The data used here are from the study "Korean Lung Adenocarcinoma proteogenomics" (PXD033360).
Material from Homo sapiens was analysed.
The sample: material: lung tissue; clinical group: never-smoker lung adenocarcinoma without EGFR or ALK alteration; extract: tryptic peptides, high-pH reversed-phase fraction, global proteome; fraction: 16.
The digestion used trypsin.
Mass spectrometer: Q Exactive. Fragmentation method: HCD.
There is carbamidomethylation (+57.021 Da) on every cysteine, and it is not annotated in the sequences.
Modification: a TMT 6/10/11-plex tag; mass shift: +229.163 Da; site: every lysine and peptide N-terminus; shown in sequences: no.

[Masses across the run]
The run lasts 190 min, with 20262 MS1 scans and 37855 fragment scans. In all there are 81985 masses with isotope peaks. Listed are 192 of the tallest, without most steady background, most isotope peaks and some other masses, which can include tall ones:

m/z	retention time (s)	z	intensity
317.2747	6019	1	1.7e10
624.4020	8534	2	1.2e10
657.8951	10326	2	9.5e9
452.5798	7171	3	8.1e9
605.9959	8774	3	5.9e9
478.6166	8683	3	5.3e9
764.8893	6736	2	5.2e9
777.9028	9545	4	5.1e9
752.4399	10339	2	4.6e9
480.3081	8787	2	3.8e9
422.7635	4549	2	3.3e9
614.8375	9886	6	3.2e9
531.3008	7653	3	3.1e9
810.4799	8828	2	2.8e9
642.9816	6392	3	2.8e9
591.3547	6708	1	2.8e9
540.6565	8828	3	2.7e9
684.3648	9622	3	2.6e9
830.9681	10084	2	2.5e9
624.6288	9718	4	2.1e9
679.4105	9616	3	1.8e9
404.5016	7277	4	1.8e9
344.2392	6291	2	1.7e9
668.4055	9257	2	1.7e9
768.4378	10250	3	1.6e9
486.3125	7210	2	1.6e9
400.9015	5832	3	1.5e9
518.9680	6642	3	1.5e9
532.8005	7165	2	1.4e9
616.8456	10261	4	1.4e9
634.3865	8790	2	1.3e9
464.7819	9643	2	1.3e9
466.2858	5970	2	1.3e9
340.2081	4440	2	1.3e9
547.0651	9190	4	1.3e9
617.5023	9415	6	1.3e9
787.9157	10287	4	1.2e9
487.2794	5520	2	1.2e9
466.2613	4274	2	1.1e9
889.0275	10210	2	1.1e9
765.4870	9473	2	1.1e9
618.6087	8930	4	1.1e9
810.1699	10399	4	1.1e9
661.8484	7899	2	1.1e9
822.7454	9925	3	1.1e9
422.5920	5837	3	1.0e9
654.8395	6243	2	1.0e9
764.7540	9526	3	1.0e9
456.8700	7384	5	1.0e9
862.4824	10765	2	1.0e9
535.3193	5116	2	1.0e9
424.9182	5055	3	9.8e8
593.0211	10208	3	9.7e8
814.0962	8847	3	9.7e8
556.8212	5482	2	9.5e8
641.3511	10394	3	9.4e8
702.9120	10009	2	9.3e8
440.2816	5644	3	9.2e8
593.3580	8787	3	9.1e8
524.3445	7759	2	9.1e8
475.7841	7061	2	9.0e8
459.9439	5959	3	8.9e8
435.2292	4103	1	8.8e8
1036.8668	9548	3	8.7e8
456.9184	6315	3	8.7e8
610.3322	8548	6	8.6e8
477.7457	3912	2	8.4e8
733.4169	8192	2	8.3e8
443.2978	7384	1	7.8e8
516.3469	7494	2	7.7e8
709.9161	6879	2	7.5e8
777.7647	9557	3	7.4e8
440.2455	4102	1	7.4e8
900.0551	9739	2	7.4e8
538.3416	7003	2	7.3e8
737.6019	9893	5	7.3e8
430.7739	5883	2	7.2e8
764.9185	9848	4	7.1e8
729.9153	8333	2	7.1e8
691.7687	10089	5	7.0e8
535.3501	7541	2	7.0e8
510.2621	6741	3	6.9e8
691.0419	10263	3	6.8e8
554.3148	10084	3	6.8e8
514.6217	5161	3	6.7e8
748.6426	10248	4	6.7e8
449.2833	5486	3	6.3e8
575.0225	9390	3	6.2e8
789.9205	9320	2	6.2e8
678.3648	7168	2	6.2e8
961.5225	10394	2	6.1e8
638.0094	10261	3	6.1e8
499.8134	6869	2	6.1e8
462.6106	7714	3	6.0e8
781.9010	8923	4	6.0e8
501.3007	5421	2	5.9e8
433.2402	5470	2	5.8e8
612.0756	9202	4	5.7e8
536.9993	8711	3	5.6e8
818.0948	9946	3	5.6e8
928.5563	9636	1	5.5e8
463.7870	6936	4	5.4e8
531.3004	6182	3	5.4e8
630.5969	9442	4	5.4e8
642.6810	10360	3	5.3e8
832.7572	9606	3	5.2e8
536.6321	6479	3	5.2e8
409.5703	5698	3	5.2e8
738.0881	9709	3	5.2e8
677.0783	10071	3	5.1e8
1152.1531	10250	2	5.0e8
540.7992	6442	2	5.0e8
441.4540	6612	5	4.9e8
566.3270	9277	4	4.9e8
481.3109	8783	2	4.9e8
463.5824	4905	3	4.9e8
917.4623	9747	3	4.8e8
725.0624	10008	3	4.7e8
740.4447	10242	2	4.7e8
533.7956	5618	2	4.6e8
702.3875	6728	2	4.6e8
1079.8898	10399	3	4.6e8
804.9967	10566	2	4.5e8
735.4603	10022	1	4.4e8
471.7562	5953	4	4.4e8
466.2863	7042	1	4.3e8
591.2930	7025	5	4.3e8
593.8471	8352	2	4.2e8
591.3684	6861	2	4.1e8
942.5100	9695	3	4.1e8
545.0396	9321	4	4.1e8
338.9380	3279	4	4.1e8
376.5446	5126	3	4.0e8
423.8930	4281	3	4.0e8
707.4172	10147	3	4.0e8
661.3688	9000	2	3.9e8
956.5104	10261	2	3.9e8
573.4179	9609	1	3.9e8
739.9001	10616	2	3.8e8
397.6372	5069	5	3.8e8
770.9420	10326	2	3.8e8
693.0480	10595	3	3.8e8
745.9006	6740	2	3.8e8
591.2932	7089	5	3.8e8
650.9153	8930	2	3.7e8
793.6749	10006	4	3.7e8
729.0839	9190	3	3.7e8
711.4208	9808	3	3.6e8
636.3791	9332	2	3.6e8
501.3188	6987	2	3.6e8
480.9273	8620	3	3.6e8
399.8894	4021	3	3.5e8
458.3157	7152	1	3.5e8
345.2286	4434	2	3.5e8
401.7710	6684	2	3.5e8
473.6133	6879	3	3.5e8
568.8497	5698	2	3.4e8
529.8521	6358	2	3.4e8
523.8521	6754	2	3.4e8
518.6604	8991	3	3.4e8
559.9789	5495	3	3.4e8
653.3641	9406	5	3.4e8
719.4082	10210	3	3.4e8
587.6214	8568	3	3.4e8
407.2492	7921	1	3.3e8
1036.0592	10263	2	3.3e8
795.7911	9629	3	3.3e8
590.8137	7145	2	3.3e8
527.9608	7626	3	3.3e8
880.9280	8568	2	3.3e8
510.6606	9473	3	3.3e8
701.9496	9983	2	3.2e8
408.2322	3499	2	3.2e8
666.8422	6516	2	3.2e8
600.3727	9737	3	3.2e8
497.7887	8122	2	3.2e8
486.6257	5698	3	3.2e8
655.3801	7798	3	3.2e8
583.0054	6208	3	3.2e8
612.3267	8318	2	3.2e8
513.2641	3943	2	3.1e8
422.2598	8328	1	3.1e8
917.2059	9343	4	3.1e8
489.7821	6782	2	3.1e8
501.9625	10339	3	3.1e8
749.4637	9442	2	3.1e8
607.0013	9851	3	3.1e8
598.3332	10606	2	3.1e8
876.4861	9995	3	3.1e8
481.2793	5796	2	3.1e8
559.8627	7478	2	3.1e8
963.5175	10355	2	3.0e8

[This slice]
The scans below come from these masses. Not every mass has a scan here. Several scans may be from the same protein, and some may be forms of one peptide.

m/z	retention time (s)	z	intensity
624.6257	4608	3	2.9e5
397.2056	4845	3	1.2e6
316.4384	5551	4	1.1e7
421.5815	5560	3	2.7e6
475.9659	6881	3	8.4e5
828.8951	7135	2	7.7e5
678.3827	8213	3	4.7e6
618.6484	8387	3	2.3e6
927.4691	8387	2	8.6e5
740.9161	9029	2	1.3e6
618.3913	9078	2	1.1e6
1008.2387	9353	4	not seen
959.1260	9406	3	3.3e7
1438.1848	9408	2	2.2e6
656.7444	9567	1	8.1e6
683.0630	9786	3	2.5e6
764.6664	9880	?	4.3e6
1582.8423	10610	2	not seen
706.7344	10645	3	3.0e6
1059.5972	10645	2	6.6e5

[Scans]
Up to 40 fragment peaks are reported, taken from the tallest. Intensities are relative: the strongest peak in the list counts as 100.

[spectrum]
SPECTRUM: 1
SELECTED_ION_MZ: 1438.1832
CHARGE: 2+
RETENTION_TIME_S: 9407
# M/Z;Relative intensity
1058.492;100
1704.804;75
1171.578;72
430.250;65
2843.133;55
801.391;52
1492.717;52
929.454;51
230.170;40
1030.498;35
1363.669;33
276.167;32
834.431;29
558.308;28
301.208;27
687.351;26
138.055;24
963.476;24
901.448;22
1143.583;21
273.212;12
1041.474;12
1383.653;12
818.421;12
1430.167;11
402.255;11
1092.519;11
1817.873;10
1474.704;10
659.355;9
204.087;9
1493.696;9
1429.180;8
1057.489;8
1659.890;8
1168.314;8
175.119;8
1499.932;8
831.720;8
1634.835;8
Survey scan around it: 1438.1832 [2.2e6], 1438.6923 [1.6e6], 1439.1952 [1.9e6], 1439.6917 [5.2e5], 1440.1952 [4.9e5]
Candidate peptides:
1) AEQENQELPDEGTLEETLTNETR	0.99
Protein: Lipopolysaccharide-responsive and beige-like anchor protein (LRBA, P50851)
Matched peaks: y1 at 175.119; tag ion at 230.170; a1 at 273.212; y2 at 276.167; b1 at 301.208; a2 at 402.255; b2 at 430.250; b3 at 558.308; a4 at 659.355; b4 at 687.351; b5 at 801.391; y7 at 834.431; b6 at 929.454; y8 at 963.476; a7 at 1030.498; b7-17 at 1041.474; b7 at 1058.492; y9 at 1092.519; a8 at 1143.583; b8 at 1171.578; y12 at 1363.669; b10 at 1383.653; precursor-18^2+ at 1429.180; y13-18 at 1474.704; y13 at 1492.717; y15 at 1704.804; y16 at 1817.873

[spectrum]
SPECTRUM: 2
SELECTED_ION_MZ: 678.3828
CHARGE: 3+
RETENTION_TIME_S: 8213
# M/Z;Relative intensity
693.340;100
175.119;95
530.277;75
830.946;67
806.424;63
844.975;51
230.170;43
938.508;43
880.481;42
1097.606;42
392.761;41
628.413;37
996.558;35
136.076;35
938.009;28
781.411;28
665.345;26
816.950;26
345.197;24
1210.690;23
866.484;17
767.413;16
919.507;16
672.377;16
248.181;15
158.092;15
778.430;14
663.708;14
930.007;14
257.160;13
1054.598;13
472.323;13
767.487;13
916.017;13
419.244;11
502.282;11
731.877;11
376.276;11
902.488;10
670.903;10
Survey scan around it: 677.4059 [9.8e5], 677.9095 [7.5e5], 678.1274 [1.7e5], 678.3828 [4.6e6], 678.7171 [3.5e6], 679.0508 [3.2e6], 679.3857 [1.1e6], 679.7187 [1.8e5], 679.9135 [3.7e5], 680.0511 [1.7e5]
Candidate peptides:
1) DGQYLLTGGDRGVVVVR	0.99
Protein: Lipopolysaccharide-responsive and beige-like anchor protein (LRBA, P50851)
Matched peaks: imm(Y) at 136.076; y1-17 at 158.092; y1 at 175.119; tag ion at 230.170; y2-17 at 257.160; b1 at 345.197; y7^2+ at 392.761; y4 at 472.323; a3 at 502.282; b3 at 530.277; y6 at 628.413; a4 at 665.345; y13^2+ at 670.903; precursor-18^3+ at 672.377; b4 at 693.340; b12^2+ at 731.877; y7-17 at 767.487; a5 at 778.430; b13^2+ at 781.411; b5 at 806.424; b14^2+ at 830.946; y16^2+ at 844.975; b15^2+ at 880.481; b6-17 at 902.488; b6 at 919.507; b16^2+ at 930.007; y10-17 at 996.558; y11-17 at 1097.606; y12-17 at 1210.690

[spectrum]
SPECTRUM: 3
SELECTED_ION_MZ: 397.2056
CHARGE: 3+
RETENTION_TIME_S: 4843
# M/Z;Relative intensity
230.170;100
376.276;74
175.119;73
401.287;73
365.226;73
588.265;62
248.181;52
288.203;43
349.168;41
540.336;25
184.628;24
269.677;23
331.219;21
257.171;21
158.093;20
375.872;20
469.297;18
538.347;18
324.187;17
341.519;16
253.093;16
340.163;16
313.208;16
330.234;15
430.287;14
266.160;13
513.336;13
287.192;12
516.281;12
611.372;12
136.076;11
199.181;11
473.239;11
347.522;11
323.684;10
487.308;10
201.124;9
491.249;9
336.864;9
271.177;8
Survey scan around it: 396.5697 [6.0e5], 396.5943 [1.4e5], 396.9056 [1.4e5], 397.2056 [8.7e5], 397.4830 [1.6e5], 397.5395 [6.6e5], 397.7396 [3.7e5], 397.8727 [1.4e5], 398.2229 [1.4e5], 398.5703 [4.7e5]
Candidate peptides:
1) M(ox)CDHLIR	0.99
Protein: Lipopolysaccharide-responsive and beige-like anchor protein (LRBA, P50851)
Matched peaks: y1-17 at 158.093; y1 at 175.119; tag ion at 230.170; y4^2+ at 269.677; y2-17 at 271.177; y2 at 288.203; precursor-64^3+ at 375.872; y3 at 401.287; b2-64 at 473.239; y4 at 538.347; b3-64 at 588.265

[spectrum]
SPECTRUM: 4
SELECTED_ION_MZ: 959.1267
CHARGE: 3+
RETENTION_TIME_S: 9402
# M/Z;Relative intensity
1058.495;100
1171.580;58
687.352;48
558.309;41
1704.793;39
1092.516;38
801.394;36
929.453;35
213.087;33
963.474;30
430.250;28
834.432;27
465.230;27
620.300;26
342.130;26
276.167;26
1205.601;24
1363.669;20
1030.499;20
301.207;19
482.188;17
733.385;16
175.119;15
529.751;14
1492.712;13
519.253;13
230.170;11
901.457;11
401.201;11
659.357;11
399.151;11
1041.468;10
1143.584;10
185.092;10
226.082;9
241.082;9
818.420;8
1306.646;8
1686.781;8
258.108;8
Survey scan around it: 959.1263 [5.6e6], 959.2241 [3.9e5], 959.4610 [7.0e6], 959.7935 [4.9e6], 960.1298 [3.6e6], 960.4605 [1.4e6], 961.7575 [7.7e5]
The same neutral mass as scan 1, in a different charge state and at about the same time. Recurring here: scan 1's y1, y2, y7, y8, y9, y12, y13 and y15.
Candidate peptides:
1) AEQENQELPDEGTLEETLTNETR	0.99
Protein: Lipopolysaccharide-responsive and beige-like anchor protein (LRBA, P50851)
Matched peaks: y1 at 175.119; int PD-28 at 185.092; int PD at 213.087; tag ion at 230.170; int EQ at 258.108; y2 at 276.167; b1 at 301.207; int PDE at 342.130; int PDEG at 399.151; int EGTL at 401.201; b2 at 430.250; y4 at 519.253; b3 at 558.309; y5 at 620.300; a4 at 659.357; b4 at 687.352; y6 at 733.385; b5 at 801.394; y7 at 834.432; a6 at 901.457; b6 at 929.453; y8 at 963.474; a7 at 1030.499; b7-17 at 1041.468; b7 at 1058.495; y9 at 1092.516; a8 at 1143.584; b8 at 1171.580; y10 at 1205.601; y11 at 1306.646; y12 at 1363.669; y13 at 1492.712; y15-18 at 1686.781; y15 at 1704.793

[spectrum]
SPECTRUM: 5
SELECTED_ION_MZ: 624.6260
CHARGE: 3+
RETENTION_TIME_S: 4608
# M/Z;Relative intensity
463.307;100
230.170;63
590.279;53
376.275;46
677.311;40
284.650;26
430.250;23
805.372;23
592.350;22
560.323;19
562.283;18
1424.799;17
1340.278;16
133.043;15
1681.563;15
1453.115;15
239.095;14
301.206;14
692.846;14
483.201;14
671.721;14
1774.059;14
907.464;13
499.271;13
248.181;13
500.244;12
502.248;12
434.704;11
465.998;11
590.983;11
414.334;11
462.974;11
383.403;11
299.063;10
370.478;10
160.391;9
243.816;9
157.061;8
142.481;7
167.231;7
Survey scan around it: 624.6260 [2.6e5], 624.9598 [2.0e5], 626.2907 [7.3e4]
Candidate peptides:
1) AECSQCSNNESK	0.99
Protein: MORC family CW-type zinc finger protein 3 (MORC3, Q14149)
Matched peaks: imm(C(cam)) at 133.043; tag ion at 230.170; b1 at 301.206; y1 at 376.275; b2 at 430.250; y2 at 463.307; a3 at 562.283; b3 at 590.279; y3 at 592.350; b4 at 677.311; b5 at 805.372; y6 at 907.464

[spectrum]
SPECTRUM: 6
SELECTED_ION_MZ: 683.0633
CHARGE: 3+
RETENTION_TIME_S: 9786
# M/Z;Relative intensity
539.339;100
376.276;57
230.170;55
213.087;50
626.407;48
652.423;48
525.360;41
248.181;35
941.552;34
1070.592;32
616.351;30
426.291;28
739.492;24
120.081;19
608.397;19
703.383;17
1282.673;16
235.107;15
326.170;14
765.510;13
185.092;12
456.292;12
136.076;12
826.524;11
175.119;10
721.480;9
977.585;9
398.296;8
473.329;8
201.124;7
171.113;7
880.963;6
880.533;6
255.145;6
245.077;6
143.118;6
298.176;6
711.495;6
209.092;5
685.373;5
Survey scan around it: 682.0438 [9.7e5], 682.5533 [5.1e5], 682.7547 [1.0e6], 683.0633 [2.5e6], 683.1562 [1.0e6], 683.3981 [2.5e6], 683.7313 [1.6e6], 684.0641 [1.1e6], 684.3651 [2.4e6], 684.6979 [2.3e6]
Candidate peptides:
1) PVVTISDEPDILYK	0.99
Protein: Small ribosomal subunit protein uS10m (MRPS10, P82664)
Matched peaks: imm(Y) at 136.076; int PD-28 at 185.092; int VT at 201.124; int PD at 213.087; tag ion at 230.170; int DE at 245.077; int PDI at 326.170; y1 at 376.276; a2 at 398.296; b2 at 426.291; b3 at 525.360; y2 at 539.339; b4-18 at 608.397; b4 at 626.407; y3 at 652.423; a5 at 711.495; b5-18 at 721.480; b5 at 739.492; y4 at 765.510; b6 at 826.524; y5 at 880.533; b7 at 941.552; y6 at 977.585; b8 at 1070.592; b10 at 1282.673

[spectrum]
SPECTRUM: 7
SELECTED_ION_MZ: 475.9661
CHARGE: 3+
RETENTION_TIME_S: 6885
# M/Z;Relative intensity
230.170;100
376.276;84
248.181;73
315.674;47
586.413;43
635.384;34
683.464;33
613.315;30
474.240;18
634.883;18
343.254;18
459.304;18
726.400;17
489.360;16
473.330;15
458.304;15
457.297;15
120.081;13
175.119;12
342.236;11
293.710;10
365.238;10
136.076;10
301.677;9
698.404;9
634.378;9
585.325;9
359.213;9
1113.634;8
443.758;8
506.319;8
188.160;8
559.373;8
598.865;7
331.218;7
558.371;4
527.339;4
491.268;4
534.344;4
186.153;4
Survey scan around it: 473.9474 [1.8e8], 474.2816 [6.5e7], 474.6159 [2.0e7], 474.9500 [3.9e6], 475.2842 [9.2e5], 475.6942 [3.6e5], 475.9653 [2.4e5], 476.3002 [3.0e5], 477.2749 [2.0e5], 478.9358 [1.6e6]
Candidate peptides:
1) EDRLPPIK	0.99
Protein: Dol-P-Glc:Glc(2)Man(9)GlcNAc(2)-PP-Dol alpha-1,2-glucosyltransferase (ALG10, Q5BKT4) (or a close relative)
Matched peaks: tag ion at 230.170; y3^2+ at 293.710; b3^2+ at 315.674; a1 at 331.218; y4^2+ at 342.236; b1 at 359.213; y1 at 376.276; b2 at 474.240; y2 at 489.360; y7^2+ at 534.344; y3 at 586.413; b3-17 at 613.315; y4 at 683.464; b4-17 at 726.400

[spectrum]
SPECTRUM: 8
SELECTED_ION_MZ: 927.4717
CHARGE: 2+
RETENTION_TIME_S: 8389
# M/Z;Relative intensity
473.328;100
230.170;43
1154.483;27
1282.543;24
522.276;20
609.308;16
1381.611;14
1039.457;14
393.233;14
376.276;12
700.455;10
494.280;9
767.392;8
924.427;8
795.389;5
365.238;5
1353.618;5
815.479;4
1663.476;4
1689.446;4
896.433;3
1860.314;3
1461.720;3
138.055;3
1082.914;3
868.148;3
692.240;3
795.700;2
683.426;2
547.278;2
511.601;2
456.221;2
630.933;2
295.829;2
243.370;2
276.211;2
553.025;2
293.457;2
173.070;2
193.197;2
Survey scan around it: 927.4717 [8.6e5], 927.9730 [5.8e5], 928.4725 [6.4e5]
Candidate peptides:
1) YESWEDDQVPK	0.99
Protein: Lipopolysaccharide-responsive and beige-like anchor protein (LRBA, P50851)
Matched peaks: tag ion at 230.170; a1 at 365.238; y1 at 376.276; b1 at 393.233; y2 at 473.328; a2 at 494.280; b2 at 522.276; b3 at 609.308; y4-17 at 683.426; y4 at 700.455; a4 at 767.392; b4 at 795.389; y5 at 815.479; a5 at 896.433; b5 at 924.427; b6 at 1039.457; b7 at 1154.483; b8 at 1282.543; a9 at 1353.618; b9 at 1381.611

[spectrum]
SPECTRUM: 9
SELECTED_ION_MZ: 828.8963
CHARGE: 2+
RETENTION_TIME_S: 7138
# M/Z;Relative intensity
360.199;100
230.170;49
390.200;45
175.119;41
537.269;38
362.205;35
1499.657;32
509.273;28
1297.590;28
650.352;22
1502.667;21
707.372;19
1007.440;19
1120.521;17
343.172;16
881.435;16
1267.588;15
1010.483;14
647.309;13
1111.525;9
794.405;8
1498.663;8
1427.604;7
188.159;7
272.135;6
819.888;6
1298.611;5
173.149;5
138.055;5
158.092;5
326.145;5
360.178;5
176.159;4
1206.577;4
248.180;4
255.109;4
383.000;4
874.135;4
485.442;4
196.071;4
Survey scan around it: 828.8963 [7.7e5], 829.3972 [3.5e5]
Candidate peptides:
1) CFLGSSETADANR	0.99
Protein: Lipopolysaccharide-responsive and beige-like anchor protein (LRBA, P50851) (or a close relative)
Matched peaks: y1-17 at 158.092; y1 at 175.119; tag ion at 230.170; y2-17 at 272.135; y3-17 at 343.172; y3 at 360.199; a1 at 362.205; b1 at 390.200; a2 at 509.273; b2 at 537.269; y6 at 647.309; b3 at 650.352; b4 at 707.372; b5 at 794.405; precursor-18^2+ at 819.888; b6 at 881.435; y10 at 1007.440; b7 at 1010.483; b8 at 1111.525; y11 at 1120.521; y12 at 1267.588; b10 at 1297.590

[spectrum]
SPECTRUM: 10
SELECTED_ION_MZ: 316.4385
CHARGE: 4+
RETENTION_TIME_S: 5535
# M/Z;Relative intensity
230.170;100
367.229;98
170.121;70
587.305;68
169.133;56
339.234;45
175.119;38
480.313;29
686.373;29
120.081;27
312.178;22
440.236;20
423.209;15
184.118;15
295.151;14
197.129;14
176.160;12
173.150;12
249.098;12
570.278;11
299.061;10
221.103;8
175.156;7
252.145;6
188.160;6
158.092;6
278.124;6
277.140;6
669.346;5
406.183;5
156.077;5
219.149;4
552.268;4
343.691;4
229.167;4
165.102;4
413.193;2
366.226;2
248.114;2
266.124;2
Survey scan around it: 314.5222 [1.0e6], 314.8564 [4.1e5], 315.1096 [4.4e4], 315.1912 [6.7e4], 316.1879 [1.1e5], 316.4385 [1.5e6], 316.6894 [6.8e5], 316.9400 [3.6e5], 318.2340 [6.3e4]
Candidate peptides:
1) HLPVFQHR	0.99
Protein: Deaminated glutathione amidase (NIT1, Q86X76)
Matched peaks: imm(F) at 120.081; y1-17 at 158.092; int PV-28 at 169.133; y1 at 175.119; b1^2+ at 184.118; int PV at 197.129; tag ion at 230.170; int QH at 266.124; y2-17 at 295.151; y2 at 312.178; a1 at 339.234; y5^2+ at 343.691; b1 at 367.229; int FQH at 413.193; y3-17 at 423.209; y3 at 440.236; b2 at 480.313; y4-17 at 570.278; y4 at 587.305; y5-17 at 669.346; y5 at 686.373

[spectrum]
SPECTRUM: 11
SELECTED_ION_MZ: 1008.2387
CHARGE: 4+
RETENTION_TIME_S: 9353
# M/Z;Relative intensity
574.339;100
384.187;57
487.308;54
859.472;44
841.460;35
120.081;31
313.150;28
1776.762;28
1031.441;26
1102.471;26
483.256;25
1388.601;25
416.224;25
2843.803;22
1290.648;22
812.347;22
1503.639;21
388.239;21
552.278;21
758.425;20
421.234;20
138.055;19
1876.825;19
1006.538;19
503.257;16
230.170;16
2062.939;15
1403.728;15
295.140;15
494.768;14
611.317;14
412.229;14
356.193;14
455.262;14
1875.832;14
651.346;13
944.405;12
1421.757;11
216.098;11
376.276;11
Candidate peptides:
1) SAVSPSTFNTSIPTNAVSVVSSVDSAQASDM(ox)GGESPGSR via the M+1 peak	0.55
Protein: Lipopolysaccharide-responsive and beige-like anchor protein (LRBA, P50851), if the peptide is right
Matched peaks: imm(F) at 120.081; int NT at 216.098; tag ion at 230.170; int PTN-18 at 295.140; int PTN at 313.150; int PTNA at 384.187; b2 at 388.239; y4 at 416.224; int PTNAV at 483.256; b3 at 487.308; y5 at 503.257; b4 at 574.339; b6 at 758.425; b7-18 at 841.460; b7 at 859.472; y10-64 at 944.405; b8 at 1006.538; y11-64 at 1031.441; y12-64 at 1102.471; b11-18 at 1290.648; y15-64 at 1388.601; b12-18 at 1403.728; b12 at 1421.757; y16-64 at 1503.639; y19-64 at 1776.762; y20-64 at 1875.832; y20-64 isotope at 1876.825

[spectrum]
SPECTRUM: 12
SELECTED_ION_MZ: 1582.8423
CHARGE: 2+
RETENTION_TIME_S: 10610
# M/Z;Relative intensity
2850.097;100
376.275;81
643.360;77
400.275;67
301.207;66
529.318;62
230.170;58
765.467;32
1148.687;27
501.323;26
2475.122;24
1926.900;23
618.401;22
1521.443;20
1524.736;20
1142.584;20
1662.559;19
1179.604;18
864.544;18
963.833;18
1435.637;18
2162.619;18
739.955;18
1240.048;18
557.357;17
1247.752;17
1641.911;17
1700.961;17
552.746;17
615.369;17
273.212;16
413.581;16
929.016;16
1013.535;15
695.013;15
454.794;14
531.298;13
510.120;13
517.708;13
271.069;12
Candidate peptides:
1) AVENPTATEIQDVCSAVGLNVFLEK via the M+2 peak	0.98
Protein: Signal recognition particle 19 kDa protein (SRP19, P09132)
Matched peaks: tag ion at 230.170; a1 at 273.212; b1 at 301.207; y1 at 376.275; b2 at 400.275; a3 at 501.323; b3 at 529.318; a4 at 615.369; y3 at 618.401; b4 at 643.360; y4 at 765.467; y5 at 864.544; b8 at 1013.535; b9 at 1142.584; y8 at 1148.687; y9 at 1247.752

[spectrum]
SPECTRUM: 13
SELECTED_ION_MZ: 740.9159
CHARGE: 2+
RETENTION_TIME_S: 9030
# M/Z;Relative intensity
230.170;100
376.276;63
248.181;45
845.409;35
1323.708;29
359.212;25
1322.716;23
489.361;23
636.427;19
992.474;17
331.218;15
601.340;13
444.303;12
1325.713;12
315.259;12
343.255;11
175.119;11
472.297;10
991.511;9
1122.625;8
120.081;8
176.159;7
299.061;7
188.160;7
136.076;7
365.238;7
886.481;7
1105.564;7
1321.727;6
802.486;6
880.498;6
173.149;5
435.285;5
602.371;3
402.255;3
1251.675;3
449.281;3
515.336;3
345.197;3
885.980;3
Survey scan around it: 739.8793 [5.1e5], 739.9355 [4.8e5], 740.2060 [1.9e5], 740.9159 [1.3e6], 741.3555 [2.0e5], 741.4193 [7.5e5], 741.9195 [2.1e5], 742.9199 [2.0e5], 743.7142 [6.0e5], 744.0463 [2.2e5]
Candidate peptides:
1) ELEEDFIK	0.99
Protein: Coactosin-like protein (COTL1, Q14019)
Matched peaks: imm(F) at 120.081; tag ion at 230.170; a1 at 331.218; b1 at 359.212; y1 at 376.276; a2 at 444.303; b2 at 472.297; y2 at 489.361; b3 at 601.340; y3 at 636.427; b5 at 845.409; y5 at 880.498; b6 at 992.474; b7 at 1105.564; y7 at 1122.625

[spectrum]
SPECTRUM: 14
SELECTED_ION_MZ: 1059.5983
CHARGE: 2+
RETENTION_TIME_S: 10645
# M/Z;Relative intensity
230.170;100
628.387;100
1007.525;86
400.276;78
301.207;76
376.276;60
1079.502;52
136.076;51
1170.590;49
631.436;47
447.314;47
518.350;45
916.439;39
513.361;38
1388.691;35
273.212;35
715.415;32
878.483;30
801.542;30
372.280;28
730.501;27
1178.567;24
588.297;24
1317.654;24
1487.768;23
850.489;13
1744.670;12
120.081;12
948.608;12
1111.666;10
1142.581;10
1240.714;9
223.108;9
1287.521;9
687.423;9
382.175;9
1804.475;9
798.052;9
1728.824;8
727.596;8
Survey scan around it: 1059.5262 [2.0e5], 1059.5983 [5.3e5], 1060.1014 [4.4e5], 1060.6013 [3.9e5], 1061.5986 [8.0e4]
Candidate peptides:
1) AVLDSYEYFAVLAAK	0.99
Protein: Small ribosomal subunit protein uS10m (MRPS10, P82664)
Matched peaks: imm(F) at 120.081; imm(Y) at 136.076; tag ion at 230.170; a1 at 273.212; b1 at 301.207; a2 at 372.280; y1 at 376.276; int YFA at 382.175; b2 at 400.276; y2 at 447.314; b3 at 513.361; y3 at 518.350; b4 at 628.387; y4 at 631.436; a5 at 687.423; b5 at 715.415; y5 at 730.501; y6 at 801.542; a6 at 850.489; b6 at 878.483; y7 at 948.608; b7 at 1007.525; y8 at 1111.666; b8 at 1170.590; y9 at 1240.714; b9 at 1317.654; b10 at 1388.691; b11 at 1487.768

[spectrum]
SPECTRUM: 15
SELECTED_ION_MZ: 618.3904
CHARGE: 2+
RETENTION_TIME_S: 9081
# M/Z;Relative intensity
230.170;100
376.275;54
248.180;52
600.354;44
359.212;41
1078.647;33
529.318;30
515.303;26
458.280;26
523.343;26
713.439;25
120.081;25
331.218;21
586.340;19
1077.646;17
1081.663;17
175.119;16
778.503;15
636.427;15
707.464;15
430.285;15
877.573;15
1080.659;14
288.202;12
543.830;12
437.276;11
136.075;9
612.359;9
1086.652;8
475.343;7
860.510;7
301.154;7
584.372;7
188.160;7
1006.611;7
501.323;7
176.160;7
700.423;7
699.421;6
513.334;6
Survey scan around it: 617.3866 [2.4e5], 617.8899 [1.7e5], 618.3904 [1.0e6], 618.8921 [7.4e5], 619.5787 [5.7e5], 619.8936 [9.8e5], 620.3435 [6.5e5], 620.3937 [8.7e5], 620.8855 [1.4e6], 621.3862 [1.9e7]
Candidate peptides:
1) EVAALFK	0.99
Protein: Arf-GAP with SH3 domain, ANK repeat and PH domain-containing protein 3 (ASAP3, Q8TDY4)
Matched peaks: imm(F) at 120.081; tag ion at 230.170; a1 at 331.218; b1 at 359.212; y1 at 376.275; a2 at 430.285; b2 at 458.280; a3 at 501.323; y2 at 523.343; b3 at 529.318; b4 at 600.354; y3 at 636.427; y4 at 707.464; b5 at 713.439; y5 at 778.503; b6 at 860.510; y6 at 877.573

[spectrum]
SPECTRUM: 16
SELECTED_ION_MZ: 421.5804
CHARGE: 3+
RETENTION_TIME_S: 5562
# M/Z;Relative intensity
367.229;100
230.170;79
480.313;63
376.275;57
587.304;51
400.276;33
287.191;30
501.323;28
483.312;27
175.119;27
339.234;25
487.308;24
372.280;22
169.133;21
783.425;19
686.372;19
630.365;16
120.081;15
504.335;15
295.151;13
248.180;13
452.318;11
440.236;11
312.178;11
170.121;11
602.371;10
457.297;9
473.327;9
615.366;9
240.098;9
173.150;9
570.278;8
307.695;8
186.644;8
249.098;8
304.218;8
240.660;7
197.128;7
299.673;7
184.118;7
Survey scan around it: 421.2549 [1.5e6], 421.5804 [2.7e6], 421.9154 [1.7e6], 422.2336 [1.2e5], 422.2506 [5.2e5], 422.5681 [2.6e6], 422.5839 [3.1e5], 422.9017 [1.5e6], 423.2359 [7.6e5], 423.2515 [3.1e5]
The same neutral mass as scan 10, at another charge and at about the same time. Recurring here: that scan's b1, b1^2+, b2, y1, y2, y3, y4 and y5.
Candidate peptides:
1) HLPVFQHR	0.99
Protein: Deaminated glutathione amidase (NIT1, Q86X76)
Matched peaks: imm(F) at 120.081; int PV-28 at 169.133; y1 at 175.119; b1^2+ at 184.118; int PV at 197.128; tag ion at 230.170; b2^2+ at 240.660; y2-17 at 295.151; y2 at 312.178; a1 at 339.234; b1 at 367.229; y3 at 440.236; a2 at 452.318; b2 at 480.313; y4-17 at 570.278; y4 at 587.304; y5 at 686.372; y6 at 783.425

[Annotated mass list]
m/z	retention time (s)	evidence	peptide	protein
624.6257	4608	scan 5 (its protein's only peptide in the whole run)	AECSQCSNNESK	MORC3 (rests on one peptide)
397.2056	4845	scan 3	M(ox)CDHLIR	LRBA
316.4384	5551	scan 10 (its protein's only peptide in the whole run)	HLPVFQHR	NIT1 (rests on one peptide)
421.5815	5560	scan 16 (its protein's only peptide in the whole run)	HLPVFQHR	NIT1 (rests on one peptide)
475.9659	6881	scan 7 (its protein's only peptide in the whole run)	EDRLPPIK	ALG10 (or a close relative) (rests on one peptide)
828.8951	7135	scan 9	CFLGSSETADANR	LRBA (or a close relative)
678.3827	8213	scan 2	DGQYLLTGGDRGVVVVR	LRBA
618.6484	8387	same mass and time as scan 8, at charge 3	YESWEDDQVPK	LRBA
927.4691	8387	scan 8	YESWEDDQVPK	LRBA
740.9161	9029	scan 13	ELEEDFIK	COTL1
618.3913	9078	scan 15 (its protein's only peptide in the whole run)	EVAALFK	ASAP3 (rests on one peptide)
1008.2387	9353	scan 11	SAVSPSTFNTSIPTNAVSVVSSVDSAQASDM(ox)GGESPGSR via the M+1 peak (uncertain)	LRBA, if the peptide is right
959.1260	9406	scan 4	AEQENQELPDEGTLEETLTNETR	LRBA
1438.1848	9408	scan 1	AEQENQELPDEGTLEETLTNETR	LRBA
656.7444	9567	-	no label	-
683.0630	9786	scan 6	PVVTISDEPDILYK	MRPS10
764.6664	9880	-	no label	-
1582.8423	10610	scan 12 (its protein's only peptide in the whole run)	AVENPTATEIQDVCSAVGLNVFLEK via the M+2 peak	SRP19 (rests on one peptide)
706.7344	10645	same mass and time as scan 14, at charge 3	AVLDSYEYFAVLAAK	MRPS10
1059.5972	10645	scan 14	AVLDSYEYFAVLAAK	MRPS10

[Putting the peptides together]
- Scans 1, 2, 3, 4, 8 and 9: 5 peptides of Lipopolysaccharide-responsive and beige-like anchor protein (LRBA, P50851). These scans cover residues 343-355, 1021-1043, 1934-1940, 2288-2298 and 2790-2806 of its 2863 residues. 1 of the peptides could also come from a close relative. Scan 11 may belong here too.
- Scans 6 and 14: 2 peptides of Small ribosomal subunit protein uS10m (MRPS10, P82664). These scans cover residues 61-74 and 86-100 of its 201 residues.